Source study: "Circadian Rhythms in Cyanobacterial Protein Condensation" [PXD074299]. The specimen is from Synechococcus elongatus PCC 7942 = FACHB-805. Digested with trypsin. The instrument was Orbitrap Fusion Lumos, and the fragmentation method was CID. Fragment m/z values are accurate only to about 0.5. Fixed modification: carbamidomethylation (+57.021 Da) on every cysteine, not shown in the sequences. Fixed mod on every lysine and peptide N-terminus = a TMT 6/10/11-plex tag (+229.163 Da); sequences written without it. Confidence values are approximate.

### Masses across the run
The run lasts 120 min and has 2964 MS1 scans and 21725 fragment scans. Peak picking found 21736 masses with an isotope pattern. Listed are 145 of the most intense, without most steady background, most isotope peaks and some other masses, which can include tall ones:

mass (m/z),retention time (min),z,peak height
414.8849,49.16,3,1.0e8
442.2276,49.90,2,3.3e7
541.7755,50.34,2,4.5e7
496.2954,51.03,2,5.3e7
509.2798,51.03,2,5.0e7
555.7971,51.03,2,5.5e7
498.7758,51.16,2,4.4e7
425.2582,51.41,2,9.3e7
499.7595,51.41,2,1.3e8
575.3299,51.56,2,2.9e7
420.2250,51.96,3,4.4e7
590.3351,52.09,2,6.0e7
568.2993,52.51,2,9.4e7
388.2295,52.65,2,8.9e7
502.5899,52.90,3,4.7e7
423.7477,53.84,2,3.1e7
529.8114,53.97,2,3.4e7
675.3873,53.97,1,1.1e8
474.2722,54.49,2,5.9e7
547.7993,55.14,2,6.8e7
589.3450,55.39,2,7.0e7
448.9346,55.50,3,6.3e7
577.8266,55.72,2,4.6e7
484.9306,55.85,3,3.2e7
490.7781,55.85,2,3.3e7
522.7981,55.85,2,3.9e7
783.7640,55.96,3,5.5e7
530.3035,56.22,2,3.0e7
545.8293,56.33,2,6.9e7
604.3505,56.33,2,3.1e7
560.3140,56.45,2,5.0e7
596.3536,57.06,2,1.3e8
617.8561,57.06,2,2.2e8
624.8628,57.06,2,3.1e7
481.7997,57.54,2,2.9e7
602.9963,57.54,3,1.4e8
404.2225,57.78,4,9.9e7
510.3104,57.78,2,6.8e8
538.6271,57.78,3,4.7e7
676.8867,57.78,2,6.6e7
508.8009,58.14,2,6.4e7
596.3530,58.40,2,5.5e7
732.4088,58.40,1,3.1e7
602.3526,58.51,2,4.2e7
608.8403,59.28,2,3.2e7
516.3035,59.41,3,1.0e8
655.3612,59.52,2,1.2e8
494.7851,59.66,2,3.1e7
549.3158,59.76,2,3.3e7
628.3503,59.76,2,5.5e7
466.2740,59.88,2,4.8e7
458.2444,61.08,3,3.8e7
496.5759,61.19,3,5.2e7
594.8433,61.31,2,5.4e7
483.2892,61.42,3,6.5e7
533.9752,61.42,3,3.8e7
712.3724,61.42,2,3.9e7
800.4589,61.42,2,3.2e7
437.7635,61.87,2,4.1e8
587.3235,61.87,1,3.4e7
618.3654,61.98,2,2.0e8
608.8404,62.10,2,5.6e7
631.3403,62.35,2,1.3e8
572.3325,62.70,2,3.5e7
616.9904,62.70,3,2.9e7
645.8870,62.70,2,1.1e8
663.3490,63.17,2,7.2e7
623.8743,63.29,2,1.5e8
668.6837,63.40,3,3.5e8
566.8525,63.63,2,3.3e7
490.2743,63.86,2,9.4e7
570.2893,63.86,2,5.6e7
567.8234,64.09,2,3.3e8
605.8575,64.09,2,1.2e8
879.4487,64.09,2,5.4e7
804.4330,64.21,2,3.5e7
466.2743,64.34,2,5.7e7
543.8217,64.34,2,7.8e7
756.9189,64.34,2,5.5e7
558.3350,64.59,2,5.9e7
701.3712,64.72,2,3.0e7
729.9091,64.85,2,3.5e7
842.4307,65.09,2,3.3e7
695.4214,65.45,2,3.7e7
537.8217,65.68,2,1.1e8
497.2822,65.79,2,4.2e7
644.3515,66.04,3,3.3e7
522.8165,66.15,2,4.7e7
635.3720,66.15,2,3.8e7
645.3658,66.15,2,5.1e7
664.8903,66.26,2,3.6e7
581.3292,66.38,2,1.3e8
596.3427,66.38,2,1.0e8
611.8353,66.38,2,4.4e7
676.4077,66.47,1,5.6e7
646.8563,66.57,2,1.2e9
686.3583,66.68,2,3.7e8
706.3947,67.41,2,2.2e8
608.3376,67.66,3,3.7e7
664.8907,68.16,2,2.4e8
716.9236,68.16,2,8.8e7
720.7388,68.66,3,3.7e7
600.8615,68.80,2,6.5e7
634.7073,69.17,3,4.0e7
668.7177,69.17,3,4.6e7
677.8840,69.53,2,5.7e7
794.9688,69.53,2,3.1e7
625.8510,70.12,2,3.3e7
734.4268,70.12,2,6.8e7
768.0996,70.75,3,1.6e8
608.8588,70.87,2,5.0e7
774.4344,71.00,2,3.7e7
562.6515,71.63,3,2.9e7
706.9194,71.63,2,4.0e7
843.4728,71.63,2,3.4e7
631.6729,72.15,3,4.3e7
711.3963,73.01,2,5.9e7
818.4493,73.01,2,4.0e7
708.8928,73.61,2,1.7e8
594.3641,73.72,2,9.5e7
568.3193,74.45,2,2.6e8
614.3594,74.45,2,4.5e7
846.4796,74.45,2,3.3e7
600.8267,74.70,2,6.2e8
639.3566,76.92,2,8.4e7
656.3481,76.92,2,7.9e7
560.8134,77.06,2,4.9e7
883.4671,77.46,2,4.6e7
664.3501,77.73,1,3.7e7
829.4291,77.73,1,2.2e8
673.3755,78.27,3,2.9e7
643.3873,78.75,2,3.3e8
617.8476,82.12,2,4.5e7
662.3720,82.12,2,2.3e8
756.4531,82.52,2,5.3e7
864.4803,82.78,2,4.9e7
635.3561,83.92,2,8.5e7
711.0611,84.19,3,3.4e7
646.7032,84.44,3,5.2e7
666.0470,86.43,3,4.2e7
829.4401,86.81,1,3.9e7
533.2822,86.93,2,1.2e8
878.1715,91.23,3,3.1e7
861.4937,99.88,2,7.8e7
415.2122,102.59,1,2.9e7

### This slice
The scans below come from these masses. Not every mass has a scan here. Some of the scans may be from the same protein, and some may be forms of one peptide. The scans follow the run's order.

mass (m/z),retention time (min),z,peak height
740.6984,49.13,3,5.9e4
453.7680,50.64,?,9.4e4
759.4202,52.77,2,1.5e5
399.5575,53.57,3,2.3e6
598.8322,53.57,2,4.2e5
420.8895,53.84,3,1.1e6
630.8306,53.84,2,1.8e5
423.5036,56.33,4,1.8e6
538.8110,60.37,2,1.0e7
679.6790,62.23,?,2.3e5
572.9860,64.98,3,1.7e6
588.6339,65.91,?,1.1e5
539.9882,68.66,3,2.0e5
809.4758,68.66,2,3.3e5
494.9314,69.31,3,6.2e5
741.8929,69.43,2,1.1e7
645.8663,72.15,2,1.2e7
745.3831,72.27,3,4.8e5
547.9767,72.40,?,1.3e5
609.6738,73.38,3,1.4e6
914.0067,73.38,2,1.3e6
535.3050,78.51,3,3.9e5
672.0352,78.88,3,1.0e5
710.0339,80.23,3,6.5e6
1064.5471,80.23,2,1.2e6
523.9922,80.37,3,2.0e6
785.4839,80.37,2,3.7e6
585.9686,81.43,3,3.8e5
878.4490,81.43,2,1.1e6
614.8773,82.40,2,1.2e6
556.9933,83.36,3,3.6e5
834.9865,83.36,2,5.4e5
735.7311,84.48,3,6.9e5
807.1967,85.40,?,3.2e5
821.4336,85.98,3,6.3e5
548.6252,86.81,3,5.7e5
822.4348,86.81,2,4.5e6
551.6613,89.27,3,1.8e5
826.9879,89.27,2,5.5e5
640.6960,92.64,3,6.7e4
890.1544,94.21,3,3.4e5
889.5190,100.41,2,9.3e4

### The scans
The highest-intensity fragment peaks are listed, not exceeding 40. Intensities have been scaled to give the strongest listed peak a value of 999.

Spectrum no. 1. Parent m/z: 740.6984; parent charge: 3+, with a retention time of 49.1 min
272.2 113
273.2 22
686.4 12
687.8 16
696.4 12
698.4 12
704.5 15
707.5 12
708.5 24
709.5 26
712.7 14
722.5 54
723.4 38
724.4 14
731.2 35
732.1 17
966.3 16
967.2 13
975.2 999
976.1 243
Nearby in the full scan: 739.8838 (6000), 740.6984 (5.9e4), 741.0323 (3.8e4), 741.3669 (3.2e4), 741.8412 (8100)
Interpretation: SSGGQAQSSRPSTNTGTDPR
ID confidence: 60%
Other possibilities: none in contention
Ion assignments: 272.2 y2; 731.2 b13^2; 975.2 b18^2

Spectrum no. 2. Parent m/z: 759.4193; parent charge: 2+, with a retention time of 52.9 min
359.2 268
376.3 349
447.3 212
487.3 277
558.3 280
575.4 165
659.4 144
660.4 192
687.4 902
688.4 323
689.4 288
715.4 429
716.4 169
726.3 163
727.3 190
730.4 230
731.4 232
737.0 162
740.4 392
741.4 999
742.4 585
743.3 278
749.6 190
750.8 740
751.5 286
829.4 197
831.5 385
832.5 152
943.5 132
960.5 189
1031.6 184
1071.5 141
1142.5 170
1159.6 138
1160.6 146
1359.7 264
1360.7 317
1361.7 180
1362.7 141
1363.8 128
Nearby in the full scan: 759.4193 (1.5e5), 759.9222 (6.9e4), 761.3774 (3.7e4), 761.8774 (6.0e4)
Interpretation: EQAEAANQAK
ID confidence: 99%
Other possibilities: none in contention
Ion assignments: 359.2 b1; 376.3 y1; 447.3 y2; 487.3 b2; 558.3 b3; 575.4 y3; 659.4 a4; 687.4 b4; 688.4 b4 M+1; 689.4 y4; 730.4 a5; 740.4 b5-H2O; 741.4 b5-NH3; 742.4 b5-NH3 M+1; 750.8 precursor-H2O^2; 829.4 b6; 831.5 y6; 832.5 y6 M+1; 943.5 b7; 960.5 y7; 1031.6 y8; 1071.5 b8; 1142.5 b9; 1159.6 y9

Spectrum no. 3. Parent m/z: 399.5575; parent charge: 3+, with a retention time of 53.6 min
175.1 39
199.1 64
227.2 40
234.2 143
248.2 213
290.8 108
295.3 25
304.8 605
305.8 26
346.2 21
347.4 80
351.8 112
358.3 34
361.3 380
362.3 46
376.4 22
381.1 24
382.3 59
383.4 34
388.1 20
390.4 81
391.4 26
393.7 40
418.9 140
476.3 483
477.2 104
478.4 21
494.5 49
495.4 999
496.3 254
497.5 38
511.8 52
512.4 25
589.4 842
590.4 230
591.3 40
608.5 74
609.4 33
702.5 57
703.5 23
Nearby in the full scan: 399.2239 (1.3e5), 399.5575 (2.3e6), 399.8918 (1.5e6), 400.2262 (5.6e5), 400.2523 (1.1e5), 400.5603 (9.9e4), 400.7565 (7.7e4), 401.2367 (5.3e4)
Interpretation: QHIIDGER
ID confidence: 99%
Other possibilities: none in contention
Ion assignments: 248.2 b2^2; 295.3 y5^2; 304.8 b3^2; 351.8 y6^2; 358.3 b1; 361.3 y3; 362.3 y3 M+1; 418.9 b5^2; 476.3 y4; 477.2 y4 M+1; 495.4 b2; 496.3 b2 M+1; 511.8 b7^2; 589.4 y5; 590.4 y5 M+1; 608.5 b3; 609.4 b3 M+1; 702.5 y6

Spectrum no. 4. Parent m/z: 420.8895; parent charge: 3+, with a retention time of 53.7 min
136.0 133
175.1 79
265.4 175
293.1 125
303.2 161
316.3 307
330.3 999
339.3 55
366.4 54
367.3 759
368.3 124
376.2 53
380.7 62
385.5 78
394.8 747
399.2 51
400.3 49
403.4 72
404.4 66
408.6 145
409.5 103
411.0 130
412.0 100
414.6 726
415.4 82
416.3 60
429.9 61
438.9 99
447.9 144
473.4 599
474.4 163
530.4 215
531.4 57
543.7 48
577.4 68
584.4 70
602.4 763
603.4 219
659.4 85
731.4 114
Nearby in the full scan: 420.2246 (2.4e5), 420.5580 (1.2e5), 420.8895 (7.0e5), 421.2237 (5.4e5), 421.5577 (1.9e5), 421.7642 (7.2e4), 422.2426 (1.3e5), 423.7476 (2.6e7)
Interpretation: HYEEGLQR
ID confidence: 99%
Other possibilities: none in contention
Ion assignments: 136.0 immonium Y; 175.1 y1; 303.2 y2; 330.3 b3^2; 339.3 a1; 366.4 y6^2; 367.3 b1; 368.3 b1 M+1; 394.8 b4^2; 399.2 y3-NH3; 438.9 y7-H2O^2; 447.9 y7^2; 473.4 y4; 474.4 y4 M+1; 530.4 b2; 531.4 b2 M+1; 543.7 b7^2; 584.4 y5-H2O; 602.4 y5; 603.4 y5 M+1; 659.4 b3; 731.4 y6

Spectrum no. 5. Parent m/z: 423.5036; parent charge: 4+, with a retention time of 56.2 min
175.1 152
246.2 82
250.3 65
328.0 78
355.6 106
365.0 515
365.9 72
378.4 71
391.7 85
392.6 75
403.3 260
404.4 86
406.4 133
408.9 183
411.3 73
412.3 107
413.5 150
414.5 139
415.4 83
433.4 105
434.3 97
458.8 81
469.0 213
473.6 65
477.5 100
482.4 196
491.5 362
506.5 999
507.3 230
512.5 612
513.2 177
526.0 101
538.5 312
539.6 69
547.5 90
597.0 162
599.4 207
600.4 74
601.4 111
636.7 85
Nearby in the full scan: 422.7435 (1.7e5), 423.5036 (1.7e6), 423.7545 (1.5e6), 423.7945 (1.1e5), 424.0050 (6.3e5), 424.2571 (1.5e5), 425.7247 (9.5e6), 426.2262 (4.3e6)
Interpretation: LRPNPERPVIDR
ID confidence: 99%
Other possibilities: none in contention
Ion assignments: 175.1 y1; 250.3 b2^2; 328.0 y8^3; 365.0 b7^3; 378.4 y6^2; 403.3 y3; 469.0 b6^2; 482.4 b2-NH3 or y8-H2O^2; 491.5 y8^2; 506.5 b11^3; 597.0 y10^2; 599.4 y5; 600.4 y5 M+1

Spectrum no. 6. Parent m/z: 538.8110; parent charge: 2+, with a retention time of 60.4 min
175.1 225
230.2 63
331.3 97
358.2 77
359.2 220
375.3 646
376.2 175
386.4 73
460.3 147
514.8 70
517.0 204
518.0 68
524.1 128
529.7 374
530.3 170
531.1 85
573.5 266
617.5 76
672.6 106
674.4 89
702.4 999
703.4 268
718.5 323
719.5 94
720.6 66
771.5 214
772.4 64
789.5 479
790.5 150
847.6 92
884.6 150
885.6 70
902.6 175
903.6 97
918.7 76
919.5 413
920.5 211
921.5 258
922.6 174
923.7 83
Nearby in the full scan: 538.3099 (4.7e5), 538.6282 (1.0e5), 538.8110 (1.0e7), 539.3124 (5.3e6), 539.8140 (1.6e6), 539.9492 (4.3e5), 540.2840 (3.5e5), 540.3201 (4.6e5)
Interpretation: ETIESIR
ID confidence: 99%
Other possibilities: none in contention
Ion assignments: 175.1 y1; 331.3 a1; 358.2 y3-NH3; 359.2 b1; 375.3 y3; 376.2 y3 M+1; 460.3 b2; 529.7 precursor-H2O^2; 573.5 b3; 617.5 y5; 674.4 a4; 702.4 b4; 703.4 b4 M+1; 718.5 y6; 719.5 y6 M+1; 771.5 b5-H2O; 772.4 b5-H2O M+1; 789.5 b5; 790.5 b5 M+1; 884.6 b6-H2O; 885.6 b6-H2O M+1; 902.6 b6; 903.6 b6 M+1

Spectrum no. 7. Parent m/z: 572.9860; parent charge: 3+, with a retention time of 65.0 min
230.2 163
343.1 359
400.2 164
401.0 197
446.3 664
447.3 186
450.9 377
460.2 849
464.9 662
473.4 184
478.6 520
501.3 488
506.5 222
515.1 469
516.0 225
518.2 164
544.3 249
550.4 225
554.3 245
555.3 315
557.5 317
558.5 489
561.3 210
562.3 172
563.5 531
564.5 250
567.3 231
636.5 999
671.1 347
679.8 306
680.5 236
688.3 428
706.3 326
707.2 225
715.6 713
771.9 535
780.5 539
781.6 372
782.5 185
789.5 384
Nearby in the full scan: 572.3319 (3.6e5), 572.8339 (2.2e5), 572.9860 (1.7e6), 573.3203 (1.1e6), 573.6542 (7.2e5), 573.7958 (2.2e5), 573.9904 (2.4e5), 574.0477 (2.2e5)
Interpretation: RLGENETIESALR
ID confidence: 99%
Other possibilities: none in contention
Ion assignments: 400.2 b5^2; 446.3 y4; 447.3 y4 M+1; 460.2 y8^2; 464.9 b6^2; 506.5 b7-H2O^2; 567.3 precursor-H2O^3; 636.5 b9^2; 679.8 b10^2; 688.3 y6; 715.6 b11^2; 771.9 b12^2; 789.5 y7

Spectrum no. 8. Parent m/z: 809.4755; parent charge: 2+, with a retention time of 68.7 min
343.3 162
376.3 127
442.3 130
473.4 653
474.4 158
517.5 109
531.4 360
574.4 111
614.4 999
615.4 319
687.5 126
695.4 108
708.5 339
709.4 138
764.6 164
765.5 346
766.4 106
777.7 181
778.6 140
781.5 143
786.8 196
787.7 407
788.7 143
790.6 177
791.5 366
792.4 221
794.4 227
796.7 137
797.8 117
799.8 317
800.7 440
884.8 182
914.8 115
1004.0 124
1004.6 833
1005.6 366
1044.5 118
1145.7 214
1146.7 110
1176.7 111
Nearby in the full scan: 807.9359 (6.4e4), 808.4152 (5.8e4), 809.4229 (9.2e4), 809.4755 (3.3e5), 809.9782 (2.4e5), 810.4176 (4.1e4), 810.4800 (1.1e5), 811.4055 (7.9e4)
Interpretation: LVGN[Deamidated]STELTPK
ID confidence: 98%
Other possibilities: none in contention
Ion assignments: 343.3 b1; 376.3 y1; 442.3 b2; 473.4 y2; 474.4 y2 M+1; 574.4 y3; 614.4 b4; 615.4 b4 M+1; 687.5 y4; 800.7 precursor-H2O^2; 1004.6 y7; 1005.6 y7 M+1; 1044.5 b8; 1145.7 b9; 1146.7 b9 M+1; 1176.7 y9

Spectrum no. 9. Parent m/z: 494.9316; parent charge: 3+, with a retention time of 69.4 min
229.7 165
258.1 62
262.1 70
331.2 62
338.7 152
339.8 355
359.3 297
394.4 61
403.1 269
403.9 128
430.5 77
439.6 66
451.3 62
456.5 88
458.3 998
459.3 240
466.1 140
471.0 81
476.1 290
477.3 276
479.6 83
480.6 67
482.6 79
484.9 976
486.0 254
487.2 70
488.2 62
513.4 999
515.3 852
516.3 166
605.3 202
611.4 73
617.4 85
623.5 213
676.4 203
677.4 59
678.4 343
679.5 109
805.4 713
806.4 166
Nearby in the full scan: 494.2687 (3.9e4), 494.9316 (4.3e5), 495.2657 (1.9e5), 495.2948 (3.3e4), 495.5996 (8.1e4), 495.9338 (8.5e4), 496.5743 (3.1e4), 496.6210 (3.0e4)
Interpretation: EVFAEYGPVSR
ID confidence: 99%
Other possibilities: none in contention
Ion assignments: 229.7 y4^2 or b2^2; 258.1 y5^2; 262.1 y2; 338.7 b4^2; 339.8 y6^2; 359.3 b1; 394.4 b5-H2O^2; 403.1 b5^2; 439.6 y8^2; 458.3 y4 or b2; 484.9 b6^2; 513.4 y9^2 or b7^2; 515.3 y5; 516.3 y5 M+1; 605.3 b3; 611.4 b9^2; 676.4 b4; 677.4 b4 M+1; 678.4 y6; 679.5 y6 M+1; 805.4 b5; 806.4 b5 M+1

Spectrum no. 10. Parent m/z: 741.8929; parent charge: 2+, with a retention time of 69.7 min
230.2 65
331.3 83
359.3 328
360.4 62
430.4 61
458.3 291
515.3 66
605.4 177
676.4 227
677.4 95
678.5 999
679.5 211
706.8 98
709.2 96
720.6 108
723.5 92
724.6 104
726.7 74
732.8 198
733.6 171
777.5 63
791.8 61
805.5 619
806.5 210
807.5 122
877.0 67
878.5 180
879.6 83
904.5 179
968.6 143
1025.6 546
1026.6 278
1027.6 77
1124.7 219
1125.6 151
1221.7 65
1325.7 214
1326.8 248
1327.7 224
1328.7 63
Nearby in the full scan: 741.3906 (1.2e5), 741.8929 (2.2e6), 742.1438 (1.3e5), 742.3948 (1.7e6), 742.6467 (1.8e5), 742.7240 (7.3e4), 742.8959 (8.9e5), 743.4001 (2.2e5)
Same neutral mass as scan 9, in a different charge state and at about the same time. Recurring here: scan 9's b1, b3, b4, b5, y5 and y6.
Interpretation: EVFAEYGPVSR
ID confidence: 99%
Other possibilities: none in contention
Ion assignments: 331.3 a1; 359.3 b1; 360.4 b1 M+1; 430.4 a2; 458.3 y4 or b2; 515.3 y5; 605.4 b3; 676.4 b4; 677.4 b4 M+1; 678.5 y6; 679.5 y6 M+1; 732.8 precursor-H2O^2; 777.5 a5; 805.5 b5; 806.5 b5 M+1; 807.5 y7; 878.5 y8; 879.6 y8 M+1; 968.6 b6; 1025.6 y9; 1026.6 y9 M+1; 1124.7 y10; 1125.6 y10 M+1; 1221.7 b9

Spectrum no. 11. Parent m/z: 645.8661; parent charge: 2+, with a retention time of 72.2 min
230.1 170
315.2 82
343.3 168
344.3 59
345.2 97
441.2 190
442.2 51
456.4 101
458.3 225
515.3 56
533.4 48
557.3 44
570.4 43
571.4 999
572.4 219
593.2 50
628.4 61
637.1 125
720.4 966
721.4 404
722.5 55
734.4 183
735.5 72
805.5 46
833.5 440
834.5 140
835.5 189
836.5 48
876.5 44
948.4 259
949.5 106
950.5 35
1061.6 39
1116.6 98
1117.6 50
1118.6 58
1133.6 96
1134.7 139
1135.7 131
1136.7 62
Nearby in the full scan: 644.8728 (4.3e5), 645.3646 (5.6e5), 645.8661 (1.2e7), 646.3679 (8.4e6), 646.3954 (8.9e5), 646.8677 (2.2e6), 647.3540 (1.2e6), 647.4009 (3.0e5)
Interpretation: IIDYVPGER
ID confidence: 99%
Other possibilities: none in contention
Ion assignments: 230.1 y4^2; 315.2 a1; 343.3 b1; 441.2 y4-NH3; 442.2 y4-NH3 M+1; 456.4 b2; 458.3 y4; 557.3 y5; 571.4 b3; 572.4 b3 M+1; 637.1 precursor-H2O^2; 720.4 y6; 721.4 y6 M+1; 734.4 b4; 735.5 b4 M+1; 805.5 a5; 833.5 b5; 834.5 b5 M+1; 835.5 y7; 836.5 y7 M+1; 948.4 y8; 949.5 y8 M+1; 1116.6 b8; 1117.6 b8 M+1

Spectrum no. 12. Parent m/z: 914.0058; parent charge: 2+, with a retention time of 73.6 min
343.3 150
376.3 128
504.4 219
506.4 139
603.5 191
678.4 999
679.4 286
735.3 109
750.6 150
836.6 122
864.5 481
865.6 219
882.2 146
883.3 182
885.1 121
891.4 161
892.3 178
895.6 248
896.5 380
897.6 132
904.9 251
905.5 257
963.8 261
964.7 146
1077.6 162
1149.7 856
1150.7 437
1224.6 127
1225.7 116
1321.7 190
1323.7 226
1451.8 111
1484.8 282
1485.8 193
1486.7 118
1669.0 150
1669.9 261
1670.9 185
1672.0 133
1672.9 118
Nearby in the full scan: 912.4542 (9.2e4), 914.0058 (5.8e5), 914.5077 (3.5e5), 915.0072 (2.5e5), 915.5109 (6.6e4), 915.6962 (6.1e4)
Interpretation: IYGDGEVNFVQK
ID confidence: 99%
Other possibilities: none in contention
Ion assignments: 343.3 b1; 376.3 y1; 504.4 y2; 506.4 b2; 603.5 y3; 678.4 b4; 679.4 b4 M+1; 750.6 y4; 864.5 b6 or y5; 904.9 precursor-H2O^2; 963.8 y6; 964.7 y6 M+1; 1077.6 b8; 1149.7 y8; 1150.7 y8 M+1; 1224.6 b9; 1225.7 b9 M+1; 1321.7 y10; 1323.7 b10; 1451.8 b11; 1484.8 y11; 1485.8 y11 M+1

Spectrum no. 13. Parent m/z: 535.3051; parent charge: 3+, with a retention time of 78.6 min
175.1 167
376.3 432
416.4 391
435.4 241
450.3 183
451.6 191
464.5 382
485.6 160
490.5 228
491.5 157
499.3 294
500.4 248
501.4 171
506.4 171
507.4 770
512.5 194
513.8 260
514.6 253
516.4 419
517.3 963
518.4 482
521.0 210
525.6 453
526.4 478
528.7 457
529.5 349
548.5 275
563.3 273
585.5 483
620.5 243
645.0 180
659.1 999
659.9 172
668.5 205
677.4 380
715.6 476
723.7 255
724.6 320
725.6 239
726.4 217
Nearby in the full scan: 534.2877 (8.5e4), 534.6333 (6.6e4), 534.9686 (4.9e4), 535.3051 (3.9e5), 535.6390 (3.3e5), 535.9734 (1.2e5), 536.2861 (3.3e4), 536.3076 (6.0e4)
Interpretation: DRPSLEEIFLR
ID confidence: 99%
Other possibilities: none in contention
Ion assignments: 175.1 y1; 435.4 y3; 464.5 b6^2; 528.7 b7^2; 548.5 y4; 585.5 b8^2; 659.1 b9^2; 668.5 b4-NH3; 677.4 y5; 715.6 b10^2

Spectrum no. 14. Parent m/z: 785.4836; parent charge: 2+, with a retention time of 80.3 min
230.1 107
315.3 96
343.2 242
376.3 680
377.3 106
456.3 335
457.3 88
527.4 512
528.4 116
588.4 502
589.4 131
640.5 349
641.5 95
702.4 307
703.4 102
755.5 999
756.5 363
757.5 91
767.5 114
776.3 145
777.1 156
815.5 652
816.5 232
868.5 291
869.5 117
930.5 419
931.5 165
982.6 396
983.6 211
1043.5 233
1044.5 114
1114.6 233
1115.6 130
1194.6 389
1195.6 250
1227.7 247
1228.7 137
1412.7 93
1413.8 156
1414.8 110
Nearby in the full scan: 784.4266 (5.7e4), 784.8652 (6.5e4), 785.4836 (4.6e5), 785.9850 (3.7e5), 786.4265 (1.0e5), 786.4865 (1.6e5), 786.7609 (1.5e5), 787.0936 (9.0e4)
Interpretation: ILAIDINPDK
ID confidence: 99%
Other possibilities: none in contention
Ion assignments: 315.3 a1; 343.2 b1; 376.3 y1; 377.3 y1 M+1; 456.3 b2; 457.3 b2 M+1; 527.4 b3; 528.4 b3 M+1; 588.4 y3; 589.4 y3 M+1; 640.5 b4; 641.5 b4 M+1; 702.4 y4; 703.4 y4 M+1; 755.5 b5; 756.5 b5 M+1; 776.3 precursor-H2O^2; 815.5 y5; 816.5 y5 M+1; 868.5 b6; 869.5 b6 M+1; 930.5 y6; 931.5 y6 M+1; 982.6 b7; 983.6 b7 M+1; 1043.5 y7; 1044.5 y7 M+1; 1114.6 y8; 1115.6 y8 M+1; 1194.6 b9; 1195.6 b9 M+1; 1227.7 y9; 1228.7 y9 M+1

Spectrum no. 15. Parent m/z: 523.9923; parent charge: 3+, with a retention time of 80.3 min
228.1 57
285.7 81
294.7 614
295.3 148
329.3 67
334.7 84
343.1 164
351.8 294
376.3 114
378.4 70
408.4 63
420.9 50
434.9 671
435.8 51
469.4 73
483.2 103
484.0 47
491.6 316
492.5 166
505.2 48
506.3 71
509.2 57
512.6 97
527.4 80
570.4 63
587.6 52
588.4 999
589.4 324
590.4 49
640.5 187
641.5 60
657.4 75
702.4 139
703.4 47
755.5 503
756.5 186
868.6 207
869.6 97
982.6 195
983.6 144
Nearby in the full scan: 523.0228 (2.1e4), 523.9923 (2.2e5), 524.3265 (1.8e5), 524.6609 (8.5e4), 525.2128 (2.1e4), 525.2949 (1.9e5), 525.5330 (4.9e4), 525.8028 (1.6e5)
Same neutral mass as scan 14, at another charge and at about the same time. Shared peaks include that scan's b3, b4, b5, b6, b7, y1, y3 and y4.
Interpretation: ILAIDINPDK
ID confidence: 99%
Other possibilities: none in contention
Ion assignments: 294.7 y3^2; 343.1 b1; 351.8 y4^2; 376.3 y1; 378.4 b5^2; 408.4 y5^2; 434.9 b6^2; 491.6 b7^2 or y2; 527.4 b3; 570.4 y3-H2O; 588.4 y3; 589.4 y3 M+1; 640.5 b4; 641.5 b4 M+1; 702.4 y4; 703.4 y4 M+1; 755.5 b5; 756.5 b5 M+1; 868.6 b6; 869.6 b6 M+1; 982.6 b7; 983.6 b7 M+1

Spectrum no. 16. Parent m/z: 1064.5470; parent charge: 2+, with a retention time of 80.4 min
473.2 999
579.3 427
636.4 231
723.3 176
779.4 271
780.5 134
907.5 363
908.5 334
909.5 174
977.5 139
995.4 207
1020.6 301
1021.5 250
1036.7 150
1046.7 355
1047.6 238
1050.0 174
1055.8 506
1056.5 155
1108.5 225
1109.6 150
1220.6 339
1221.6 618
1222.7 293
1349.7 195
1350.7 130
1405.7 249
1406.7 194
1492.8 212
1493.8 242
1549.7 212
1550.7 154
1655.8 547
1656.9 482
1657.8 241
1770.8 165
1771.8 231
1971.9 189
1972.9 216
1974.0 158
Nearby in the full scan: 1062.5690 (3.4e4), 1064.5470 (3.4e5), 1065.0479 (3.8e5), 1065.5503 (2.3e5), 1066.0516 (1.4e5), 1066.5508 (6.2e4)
Interpretation: QDYSGQSLIQAEFASVR
ID confidence: 99%
Other possibilities: none in contention
Ion assignments: 473.2 b2; 579.3 y5; 636.4 b3; 723.3 b4; 779.4 y7; 907.5 y8; 977.5 b7-H2O; 995.4 b7; 1020.6 y9; 1055.8 precursor-H2O^2; 1056.5 precursor-NH3^2; 1108.5 b8; 1109.6 b8 M+1; 1220.6 y11; 1221.6 b9; 1222.7 b9 M+1; 1349.7 b10; 1350.7 b10 M+1; 1405.7 y13; 1406.7 y13 M+1; 1492.8 y14; 1493.8 y14 M+1; 1549.7 b12; 1550.7 b12 M+1; 1655.8 y15; 1656.9 y15 M+1; 1770.8 y16

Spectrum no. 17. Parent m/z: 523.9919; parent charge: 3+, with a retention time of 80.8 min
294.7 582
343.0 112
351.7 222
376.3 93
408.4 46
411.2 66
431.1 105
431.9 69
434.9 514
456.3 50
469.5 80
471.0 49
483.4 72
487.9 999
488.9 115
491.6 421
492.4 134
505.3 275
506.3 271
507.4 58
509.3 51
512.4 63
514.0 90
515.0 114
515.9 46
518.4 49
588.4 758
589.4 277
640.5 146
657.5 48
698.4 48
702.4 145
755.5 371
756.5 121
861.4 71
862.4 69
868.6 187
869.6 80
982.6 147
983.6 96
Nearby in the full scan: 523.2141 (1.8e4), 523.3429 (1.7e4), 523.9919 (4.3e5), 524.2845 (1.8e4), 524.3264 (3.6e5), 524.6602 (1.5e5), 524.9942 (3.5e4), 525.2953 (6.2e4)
The same precursor as scan 15 and at about the same time. The peaks in common include that scan's b6^2, b7, y1, y3, y3^2, y4, y4^2 and y5^2.
Interpretation: ILAIDINPDK
ID confidence: 99%
Other possibilities: none in contention
Ion assignments: 294.7 y3^2; 351.7 y4^2; 376.3 y1; 408.4 y5^2; 434.9 b6^2; 456.3 b2; 491.6 b7^2 or y2; 588.4 y3; 589.4 y3 M+1; 640.5 b4; 702.4 y4; 755.5 b5; 756.5 b5 M+1; 868.6 b6; 869.6 b6 M+1; 982.6 b7; 983.6 b7 M+1

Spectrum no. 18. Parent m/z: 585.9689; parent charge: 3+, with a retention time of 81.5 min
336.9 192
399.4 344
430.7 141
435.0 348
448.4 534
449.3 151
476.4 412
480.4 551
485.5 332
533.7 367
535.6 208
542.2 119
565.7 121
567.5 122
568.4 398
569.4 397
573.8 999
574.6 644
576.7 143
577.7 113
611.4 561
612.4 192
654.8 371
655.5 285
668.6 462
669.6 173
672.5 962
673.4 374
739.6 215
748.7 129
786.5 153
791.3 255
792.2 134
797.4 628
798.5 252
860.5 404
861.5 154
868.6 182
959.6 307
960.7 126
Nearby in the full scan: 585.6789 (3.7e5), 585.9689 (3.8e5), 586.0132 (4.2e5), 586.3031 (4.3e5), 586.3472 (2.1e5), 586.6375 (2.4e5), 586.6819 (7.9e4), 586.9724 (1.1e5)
Interpretation: TLETGEVWYWSR
ID confidence: 99%
Other possibilities: none in contention
Ion assignments: 399.4 y5^2; 430.7 b6^2; 448.4 y3; 449.3 y3 M+1; 480.4 b7^2; 542.2 y8^2; 611.4 y4; 612.4 y4 M+1; 654.8 b9^2; 797.4 y5; 798.5 y5 M+1; 860.5 b6; 861.5 b6 M+1; 959.6 b7; 960.7 b7 M+1

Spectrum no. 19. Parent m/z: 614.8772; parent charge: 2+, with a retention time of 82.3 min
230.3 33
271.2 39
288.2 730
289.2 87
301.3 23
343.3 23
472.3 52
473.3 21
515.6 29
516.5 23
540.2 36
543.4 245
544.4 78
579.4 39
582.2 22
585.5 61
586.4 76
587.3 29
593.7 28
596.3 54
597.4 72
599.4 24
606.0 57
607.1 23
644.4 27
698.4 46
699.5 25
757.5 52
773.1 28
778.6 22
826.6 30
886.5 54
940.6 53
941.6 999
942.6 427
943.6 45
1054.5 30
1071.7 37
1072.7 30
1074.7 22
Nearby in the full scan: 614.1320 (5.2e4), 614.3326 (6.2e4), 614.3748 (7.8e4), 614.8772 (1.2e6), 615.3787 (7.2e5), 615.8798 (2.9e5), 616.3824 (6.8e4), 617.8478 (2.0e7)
Interpretation: IEILQDLR
ID confidence: 99%
Other possibilities: none in contention
Ion assignments: 271.2 y2-NH3; 288.2 y2; 343.3 b1; 472.3 b2; 473.3 b2 M+1; 585.5 b3; 606.0 precursor-H2O^2; 644.4 y5; 698.4 b4; 699.5 b4 M+1; 757.5 y6; 826.6 b5; 886.5 y7; 941.6 b6; 942.6 b6 M+1; 1054.5 b7

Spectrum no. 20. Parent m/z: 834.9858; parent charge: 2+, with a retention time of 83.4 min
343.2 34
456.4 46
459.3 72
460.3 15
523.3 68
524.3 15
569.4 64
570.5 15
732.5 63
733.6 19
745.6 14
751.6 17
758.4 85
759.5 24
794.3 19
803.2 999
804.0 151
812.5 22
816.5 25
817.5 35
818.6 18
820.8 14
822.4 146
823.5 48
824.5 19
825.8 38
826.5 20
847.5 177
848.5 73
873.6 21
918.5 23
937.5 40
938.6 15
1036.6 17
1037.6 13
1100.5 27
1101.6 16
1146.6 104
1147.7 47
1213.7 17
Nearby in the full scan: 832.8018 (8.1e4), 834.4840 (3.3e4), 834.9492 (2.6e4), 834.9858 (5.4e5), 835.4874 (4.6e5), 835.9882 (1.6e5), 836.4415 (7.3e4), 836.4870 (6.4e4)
Interpretation: LLLYN[Deamidated]ALDM[Oxidation]K
ID confidence: 99%
Other possibilities: none in contention
Ion assignments: 343.2 b1; 456.4 b2; 523.3 y2; 524.3 y2 M+1; 569.4 b3; 570.5 b3 M+1; 732.5 b4; 733.6 b4 M+1; 822.4 y5; 823.5 y5 M+1; 847.5 b5; 848.5 b5 M+1; 918.5 b6; 937.5 y6; 938.6 y6 M+1; 1100.5 y7; 1101.6 y7 M+1; 1146.6 b8; 1147.7 b8 M+1

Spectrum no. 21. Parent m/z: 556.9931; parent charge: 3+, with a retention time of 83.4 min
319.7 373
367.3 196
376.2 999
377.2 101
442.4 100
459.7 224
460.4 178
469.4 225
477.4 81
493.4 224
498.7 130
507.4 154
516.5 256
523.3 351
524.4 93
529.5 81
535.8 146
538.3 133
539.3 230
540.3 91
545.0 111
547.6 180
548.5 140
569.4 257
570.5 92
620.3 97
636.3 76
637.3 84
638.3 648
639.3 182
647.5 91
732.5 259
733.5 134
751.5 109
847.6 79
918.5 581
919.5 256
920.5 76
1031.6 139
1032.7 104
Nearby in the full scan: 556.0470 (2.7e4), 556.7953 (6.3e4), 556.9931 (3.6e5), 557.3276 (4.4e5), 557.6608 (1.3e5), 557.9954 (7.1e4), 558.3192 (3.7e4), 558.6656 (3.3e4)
The same neutral mass as scan 20, at another charge and at about the same time. Recurring here: that scan's b3, b4, b5, b6 and y2.
Interpretation: LLLYN[Deamidated]ALDM[Oxidation]K
ID confidence: 90%
Other possibilities: none in contention
Ion assignments: 319.7 y3^2; 376.2 y1; 377.2 y1 M+1; 469.4 y6^2; 507.4 b7-H2O^2; 516.5 b7^2; 523.3 y2; 524.4 y2 M+1; 569.4 b3; 570.5 b3 M+1; 620.3 y3-H2O; 638.3 y3; 639.3 y3 M+1; 647.5 b9^2; 732.5 b4; 733.5 b4 M+1; 751.5 y4; 847.6 b5; 918.5 b6; 919.5 b6 M+1; 1031.6 b7; 1032.7 b7 M+1

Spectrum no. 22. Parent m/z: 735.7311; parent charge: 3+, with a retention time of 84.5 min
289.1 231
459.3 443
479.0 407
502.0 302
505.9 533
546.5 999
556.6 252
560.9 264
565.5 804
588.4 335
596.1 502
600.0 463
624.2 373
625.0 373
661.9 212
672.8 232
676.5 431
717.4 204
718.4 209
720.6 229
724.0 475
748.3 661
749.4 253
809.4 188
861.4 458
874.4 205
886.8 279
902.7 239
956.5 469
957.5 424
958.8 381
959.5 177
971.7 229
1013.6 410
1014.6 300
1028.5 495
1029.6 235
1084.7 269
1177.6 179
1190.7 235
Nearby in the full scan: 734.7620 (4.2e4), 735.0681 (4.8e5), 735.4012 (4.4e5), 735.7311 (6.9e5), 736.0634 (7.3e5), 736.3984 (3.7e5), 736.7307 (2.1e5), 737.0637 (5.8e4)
Interpretation: VLGLETSVTSQICEGLNR
ID confidence: 90%
Other possibilities: none in contention
Ion assignments: 289.1 y2; 459.3 y4; 556.6 b9-H2O^2; 565.5 b9^2; 588.4 y5; 600.0 b10-H2O^2; 672.8 b11^2; 720.6 b12-H2O^2; 748.3 y6; 749.4 y6 M+1; 809.4 b13^2; 861.4 y7; 902.7 b15^2; 958.8 b16^2; 1028.5 b8; 1029.6 b8 M+1; 1177.6 y10

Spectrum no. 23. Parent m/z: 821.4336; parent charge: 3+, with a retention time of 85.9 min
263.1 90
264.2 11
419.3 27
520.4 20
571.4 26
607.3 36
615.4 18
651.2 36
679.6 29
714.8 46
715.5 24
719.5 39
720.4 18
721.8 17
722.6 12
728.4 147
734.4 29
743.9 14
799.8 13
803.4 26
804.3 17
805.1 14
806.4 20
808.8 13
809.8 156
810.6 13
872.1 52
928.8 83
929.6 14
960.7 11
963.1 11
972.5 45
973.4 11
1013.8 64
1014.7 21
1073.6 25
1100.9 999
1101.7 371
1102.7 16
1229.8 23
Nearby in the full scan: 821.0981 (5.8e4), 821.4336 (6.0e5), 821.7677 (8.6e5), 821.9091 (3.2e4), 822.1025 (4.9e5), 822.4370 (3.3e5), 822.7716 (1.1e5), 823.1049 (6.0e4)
Interpretation: GWGESTIIGVAGAGQEISTRPF
ID confidence: 90%
Other possibilities: none in contention
Ion assignments: 263.1 y2; 419.3 y3; 607.3 y5; 651.2 b11^2; 679.6 b12^2; 714.8 b13^2; 728.4 b5-H2O; 734.4 b14-H2O^2; 872.1 b16^2; 928.8 b17^2; 1013.8 b19-H2O^2; 1073.6 b8; 1100.9 b20^2; 1229.8 b10

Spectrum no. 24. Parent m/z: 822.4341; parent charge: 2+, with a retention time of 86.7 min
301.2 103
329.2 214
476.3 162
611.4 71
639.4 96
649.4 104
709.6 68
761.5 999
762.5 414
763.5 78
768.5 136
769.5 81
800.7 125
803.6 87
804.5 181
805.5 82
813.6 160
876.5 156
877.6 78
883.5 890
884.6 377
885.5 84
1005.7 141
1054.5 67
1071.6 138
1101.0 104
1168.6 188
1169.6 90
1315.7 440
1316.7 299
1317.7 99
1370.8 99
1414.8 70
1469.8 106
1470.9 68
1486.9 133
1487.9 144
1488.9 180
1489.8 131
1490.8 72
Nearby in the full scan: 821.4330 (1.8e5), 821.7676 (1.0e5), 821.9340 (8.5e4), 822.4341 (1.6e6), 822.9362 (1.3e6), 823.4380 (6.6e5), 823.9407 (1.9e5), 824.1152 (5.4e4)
Interpretation: VFYEDTSWLVR
ID confidence: 99%
Other possibilities: none in contention
Ion assignments: 301.2 a1; 329.2 b1; 476.3 b2; 611.4 a3; 639.4 b3; 649.4 y10-H2O^2; 761.5 y6; 762.5 y6 M+1; 768.5 b4; 769.5 b4 M+1; 813.6 precursor-H2O^2; 876.5 y7; 877.6 y7 M+1; 883.5 b5; 884.6 b5 M+1; 1005.7 y8; 1054.5 b7-NH3; 1071.6 b7; 1168.6 y9; 1169.6 y9 M+1; 1315.7 y10; 1316.7 y10 M+1; 1370.8 b9; 1469.8 b10; 1470.9 b10 M+1

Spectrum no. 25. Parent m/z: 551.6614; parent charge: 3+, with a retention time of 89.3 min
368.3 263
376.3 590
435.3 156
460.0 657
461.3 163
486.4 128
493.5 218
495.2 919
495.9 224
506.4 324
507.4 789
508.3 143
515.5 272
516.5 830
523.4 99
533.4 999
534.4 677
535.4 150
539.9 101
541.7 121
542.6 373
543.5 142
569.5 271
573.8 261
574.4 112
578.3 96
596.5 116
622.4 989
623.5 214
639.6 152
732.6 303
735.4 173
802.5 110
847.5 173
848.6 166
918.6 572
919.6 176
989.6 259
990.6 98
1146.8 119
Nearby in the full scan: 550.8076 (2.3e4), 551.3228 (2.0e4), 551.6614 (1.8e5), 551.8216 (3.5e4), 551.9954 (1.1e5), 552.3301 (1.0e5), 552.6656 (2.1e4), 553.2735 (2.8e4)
Relative to scan 20, this peptide measures about 15.99 Da lighter. Shared peaks include scan 20's b3, b4, b5, b6 and b8. Shifted by that mass: scan 20's y2 to 507.4.
Interpretation: LLLYN[Deamidated]ALDMK
ID confidence: 99%
Other possibilities: none in contention
Ion assignments: 368.3 y4^2; 376.3 y1; 460.0 b6^2; 461.3 y6^2; 507.4 y2; 508.3 y2 M+1; 516.5 b7^2; 542.6 y7^2; 569.5 b3; 573.8 b8^2; 622.4 y3; 623.5 y3 M+1; 639.6 b9^2; 732.6 b4; 735.4 y4; 847.5 b5; 918.6 b6; 919.6 b6 M+1; 1146.8 b8

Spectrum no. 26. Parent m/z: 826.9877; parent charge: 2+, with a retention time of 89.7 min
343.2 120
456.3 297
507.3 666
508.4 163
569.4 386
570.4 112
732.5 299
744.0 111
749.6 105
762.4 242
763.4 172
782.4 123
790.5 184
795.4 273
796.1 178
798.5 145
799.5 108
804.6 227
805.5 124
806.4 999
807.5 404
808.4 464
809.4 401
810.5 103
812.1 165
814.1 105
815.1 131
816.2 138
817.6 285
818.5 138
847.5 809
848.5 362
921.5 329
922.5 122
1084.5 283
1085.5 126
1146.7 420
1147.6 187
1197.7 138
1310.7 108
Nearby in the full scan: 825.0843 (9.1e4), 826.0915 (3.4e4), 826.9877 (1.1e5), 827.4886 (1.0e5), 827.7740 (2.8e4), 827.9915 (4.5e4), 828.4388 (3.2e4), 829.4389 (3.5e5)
Same neutral mass as scan 25, at another charge and at about the same time. The peaks in common include scan 25's b3, b4, b5, b8 and y2.
Interpretation: LLLYN[Deamidated]ALDMK
ID confidence: 99%
Other possibilities: none in contention
Ion assignments: 343.2 b1; 456.3 b2; 507.3 y2; 508.4 y2 M+1; 569.4 b3; 570.4 b3 M+1; 732.5 b4; 806.4 y5; 807.5 y5 M+1; 847.5 b5; 848.5 b5 M+1; 921.5 y6; 922.5 y6 M+1; 1084.5 y7; 1085.5 y7 M+1; 1146.7 b8; 1147.6 b8 M+1; 1197.7 y8; 1310.7 y9

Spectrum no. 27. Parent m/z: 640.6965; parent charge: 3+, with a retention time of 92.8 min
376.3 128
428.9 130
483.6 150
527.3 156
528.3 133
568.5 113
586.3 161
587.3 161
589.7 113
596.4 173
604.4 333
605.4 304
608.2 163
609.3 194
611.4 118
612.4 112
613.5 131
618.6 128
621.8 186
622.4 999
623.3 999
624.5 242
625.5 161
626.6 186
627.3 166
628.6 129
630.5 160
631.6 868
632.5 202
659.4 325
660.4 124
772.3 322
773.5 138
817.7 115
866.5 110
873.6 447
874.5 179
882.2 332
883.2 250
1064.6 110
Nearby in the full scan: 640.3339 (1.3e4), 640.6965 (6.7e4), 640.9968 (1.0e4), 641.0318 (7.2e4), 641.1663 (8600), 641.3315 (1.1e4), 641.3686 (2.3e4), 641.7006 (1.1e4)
Interpretation: GGSLDLYELVEALRR
ID confidence: 90%
Other possibilities: none in contention
Ion assignments: 428.9 y7^2; 589.7 b9^2; 631.6 y10^2; 659.4 b5; 660.4 b5 M+1; 772.3 b6; 773.5 b6 M+1; 817.7 y14^2; 873.6 b14^2; 1064.6 b8

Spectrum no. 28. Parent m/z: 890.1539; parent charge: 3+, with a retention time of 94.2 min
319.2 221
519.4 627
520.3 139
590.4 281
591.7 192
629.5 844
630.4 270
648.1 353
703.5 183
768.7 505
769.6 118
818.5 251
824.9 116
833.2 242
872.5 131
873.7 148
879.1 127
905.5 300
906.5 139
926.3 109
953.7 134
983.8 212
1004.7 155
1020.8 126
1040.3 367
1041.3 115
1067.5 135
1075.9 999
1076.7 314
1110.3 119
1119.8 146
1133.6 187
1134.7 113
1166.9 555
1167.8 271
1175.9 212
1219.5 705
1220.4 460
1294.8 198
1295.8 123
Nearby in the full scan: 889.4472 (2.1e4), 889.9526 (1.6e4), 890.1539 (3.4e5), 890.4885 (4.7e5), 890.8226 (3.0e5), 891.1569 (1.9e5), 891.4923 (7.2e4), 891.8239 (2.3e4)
Interpretation: ASQIPNLNNIQLEVSDLASLSGR
ID confidence: 99%
Other possibilities: none in contention
Ion assignments: 319.2 y3; 519.4 y5; 520.3 y5 M+1; 590.4 y6; 629.5 b4; 630.4 b4 M+1; 648.1 b10^2; 703.5 y7; 768.7 b12^2; 818.5 y8; 833.2 b13^2; 873.7 b14-H2O^2; 905.5 y9; 906.5 y9 M+1; 926.3 b15^2; 953.7 b7; 983.8 b16^2; 1004.7 y10; 1020.8 y19^2; 1040.3 b17^2; 1067.5 b8; 1075.9 b18^2; 1110.3 b19-H2O^2; 1133.6 y11; 1134.7 y11 M+1; 1166.9 b20-H2O^2; 1175.9 b20^2 or y22-H2O^2; 1219.5 b21^2; 1294.8 b10; 1295.8 b10 M+1

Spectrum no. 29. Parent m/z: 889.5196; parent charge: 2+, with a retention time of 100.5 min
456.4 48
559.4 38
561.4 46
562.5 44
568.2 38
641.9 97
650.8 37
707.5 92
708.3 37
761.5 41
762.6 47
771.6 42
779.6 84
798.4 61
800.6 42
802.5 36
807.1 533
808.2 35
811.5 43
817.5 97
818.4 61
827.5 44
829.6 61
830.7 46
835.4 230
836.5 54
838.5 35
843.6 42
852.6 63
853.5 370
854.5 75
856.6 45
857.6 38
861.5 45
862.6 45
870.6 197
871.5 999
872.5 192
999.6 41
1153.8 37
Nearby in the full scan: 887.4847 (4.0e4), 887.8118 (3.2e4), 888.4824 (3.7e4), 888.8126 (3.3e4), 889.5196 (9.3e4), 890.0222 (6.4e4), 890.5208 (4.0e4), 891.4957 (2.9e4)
Interpretation: ILPLLTDGTFLQAF
ID confidence: 60%
Other possibilities: none in contention
Ion assignments: 456.4 b2; 761.5 b5-H2O; 779.6 b5; 852.6 a6; 862.6 b6-H2O; 999.6 y9; 1153.8 b9

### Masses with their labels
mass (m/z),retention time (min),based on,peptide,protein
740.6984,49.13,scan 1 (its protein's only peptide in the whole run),SSGGQAQSSRPSTNTGTDPR (uncertain),"Uncharacterized protein (Q31LP3), if the peptide is right (rests on one peptide)"
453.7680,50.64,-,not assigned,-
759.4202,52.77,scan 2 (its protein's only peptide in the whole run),EQAEAANQAK,Circadian input-output histidine kinase CikA (Q31M73) (rests on one peptide)
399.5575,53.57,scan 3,QHIIDGER,Methionine synthase (Q31NG7)
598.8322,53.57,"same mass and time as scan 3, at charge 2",QHIIDGER,Methionine synthase (Q31NG7)
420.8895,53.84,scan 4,HYEEGLQR,speA
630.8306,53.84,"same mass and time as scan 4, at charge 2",HYEEGLQR,speA
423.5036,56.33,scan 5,LRPNPERPVIDR,Rhodanese-like (Q31RX9)
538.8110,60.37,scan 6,ETIESIR,Methionine synthase (Q31NG7)
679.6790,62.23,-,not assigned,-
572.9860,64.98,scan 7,RLGENETIESALR,rpsU
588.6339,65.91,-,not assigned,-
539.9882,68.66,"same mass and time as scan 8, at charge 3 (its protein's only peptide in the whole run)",LVGN[Deamidated]STELTPK,Carboxymethylenebutenolidase (Q31PM0) (rests on one peptide)
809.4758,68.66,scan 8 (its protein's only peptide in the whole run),LVGN[Deamidated]STELTPK,Carboxymethylenebutenolidase (Q31PM0) (rests on one peptide)
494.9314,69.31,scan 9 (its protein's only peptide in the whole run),EVFAEYGPVSR,RNA-binding region RNP-1 (Q31LP0) (rests on one peptide)
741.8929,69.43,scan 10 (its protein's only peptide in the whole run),EVFAEYGPVSR,RNA-binding region RNP-1 (Q31LP0) (rests on one peptide)
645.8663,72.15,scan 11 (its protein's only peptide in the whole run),IIDYVPGER,fabZ (rests on one peptide)
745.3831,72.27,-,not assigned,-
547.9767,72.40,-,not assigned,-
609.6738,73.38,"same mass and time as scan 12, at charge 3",IYGDGEVNFVQK,Magnesium protoporphyrin IX methyltransferase (Q8GMR1)
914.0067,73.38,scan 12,IYGDGEVNFVQK,Magnesium protoporphyrin IX methyltransferase (Q8GMR1)
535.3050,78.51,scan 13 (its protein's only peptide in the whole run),DRPSLEEIFLR,ATPase (Q31S69) (rests on one peptide)
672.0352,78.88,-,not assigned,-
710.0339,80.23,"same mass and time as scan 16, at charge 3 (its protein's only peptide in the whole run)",QDYSGQSLIQAEFASVR,Uncharacterized protein SEM0007 (Q8GJN2) (rests on one peptide)
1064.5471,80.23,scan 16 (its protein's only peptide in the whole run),QDYSGQSLIQAEFASVR,Uncharacterized protein SEM0007 (Q8GJN2) (rests on one peptide)
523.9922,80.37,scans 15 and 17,ILAIDINPDK,S-(hydroxymethyl)glutathione dehydrogenase (Q31R28)
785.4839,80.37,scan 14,ILAIDINPDK,S-(hydroxymethyl)glutathione dehydrogenase (Q31R28)
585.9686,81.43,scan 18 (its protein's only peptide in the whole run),TLETGEVWYWSR,hisI (rests on one peptide)
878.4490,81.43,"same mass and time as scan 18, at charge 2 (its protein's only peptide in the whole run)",TLETGEVWYWSR,hisI (rests on one peptide)
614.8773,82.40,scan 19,IEILQDLR,uvrB
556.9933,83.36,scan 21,LLLYN[Deamidated]ALDM[Oxidation]K,Rhodanese-like (Q31RX9)
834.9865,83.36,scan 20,LLLYN[Deamidated]ALDM[Oxidation]K,Rhodanese-like (Q31RX9)
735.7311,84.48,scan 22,VLGLETSVTSQICEGLNR,dps
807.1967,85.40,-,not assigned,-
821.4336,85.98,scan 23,GWGESTIIGVAGAGQEISTRPF,S-(hydroxymethyl)glutathione dehydrogenase (Q31R28)
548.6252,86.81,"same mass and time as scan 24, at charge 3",VFYEDTSWLVR,PBS lyase HEAT-like repeat (Q31MG8)
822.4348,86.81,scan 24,VFYEDTSWLVR,PBS lyase HEAT-like repeat (Q31MG8)
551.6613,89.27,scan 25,LLLYN[Deamidated]ALDMK,Rhodanese-like (Q31RX9)
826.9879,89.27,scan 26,LLLYN[Deamidated]ALDMK,Rhodanese-like (Q31RX9)
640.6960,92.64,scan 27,GGSLDLYELVEALRR,speA
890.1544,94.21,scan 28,ASQIPNLNNIQLEVSDLASLSGR,Magnesium protoporphyrin IX methyltransferase (Q8GMR1)
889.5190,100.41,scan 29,ILPLLTDGTFLQAF (uncertain),"glk, if the peptide is right"

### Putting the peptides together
- Scans 3 and 6: 2 peptides of Methionine synthase (Synpcc7942_1372, Q31NG7). These scans cover residues 533-539 and 659-666 of its 1190 residues.
- Scans 4 and 27: 2 peptides of Biosynthetic arginine decarboxylase (speA, Q31PF2). These scans cover residues 56-70 and 633-640 of its 647 residues.
- Scans 5, 20, 21, 25 and 26: 2 peptides of Rhodanese-like (Synpcc7942_0158, Q31RX9). These scans cover residues 231-240 and 246-257 of its 391 residues.
- Scans 12 and 28: 2 peptides of Magnesium protoporphyrin IX methyltransferase (sek0031, Q8GMR1). These scans cover residues 25-36 and 103-125 of its 239 residues.
- Scans 14, 15, 17 and 23: 2 peptides of S-(hydroxymethyl)glutathione dehydrogenase (Synpcc7942_0459, Q31R28). These scans cover residues 214-223 and 280-301 of its 369 residues.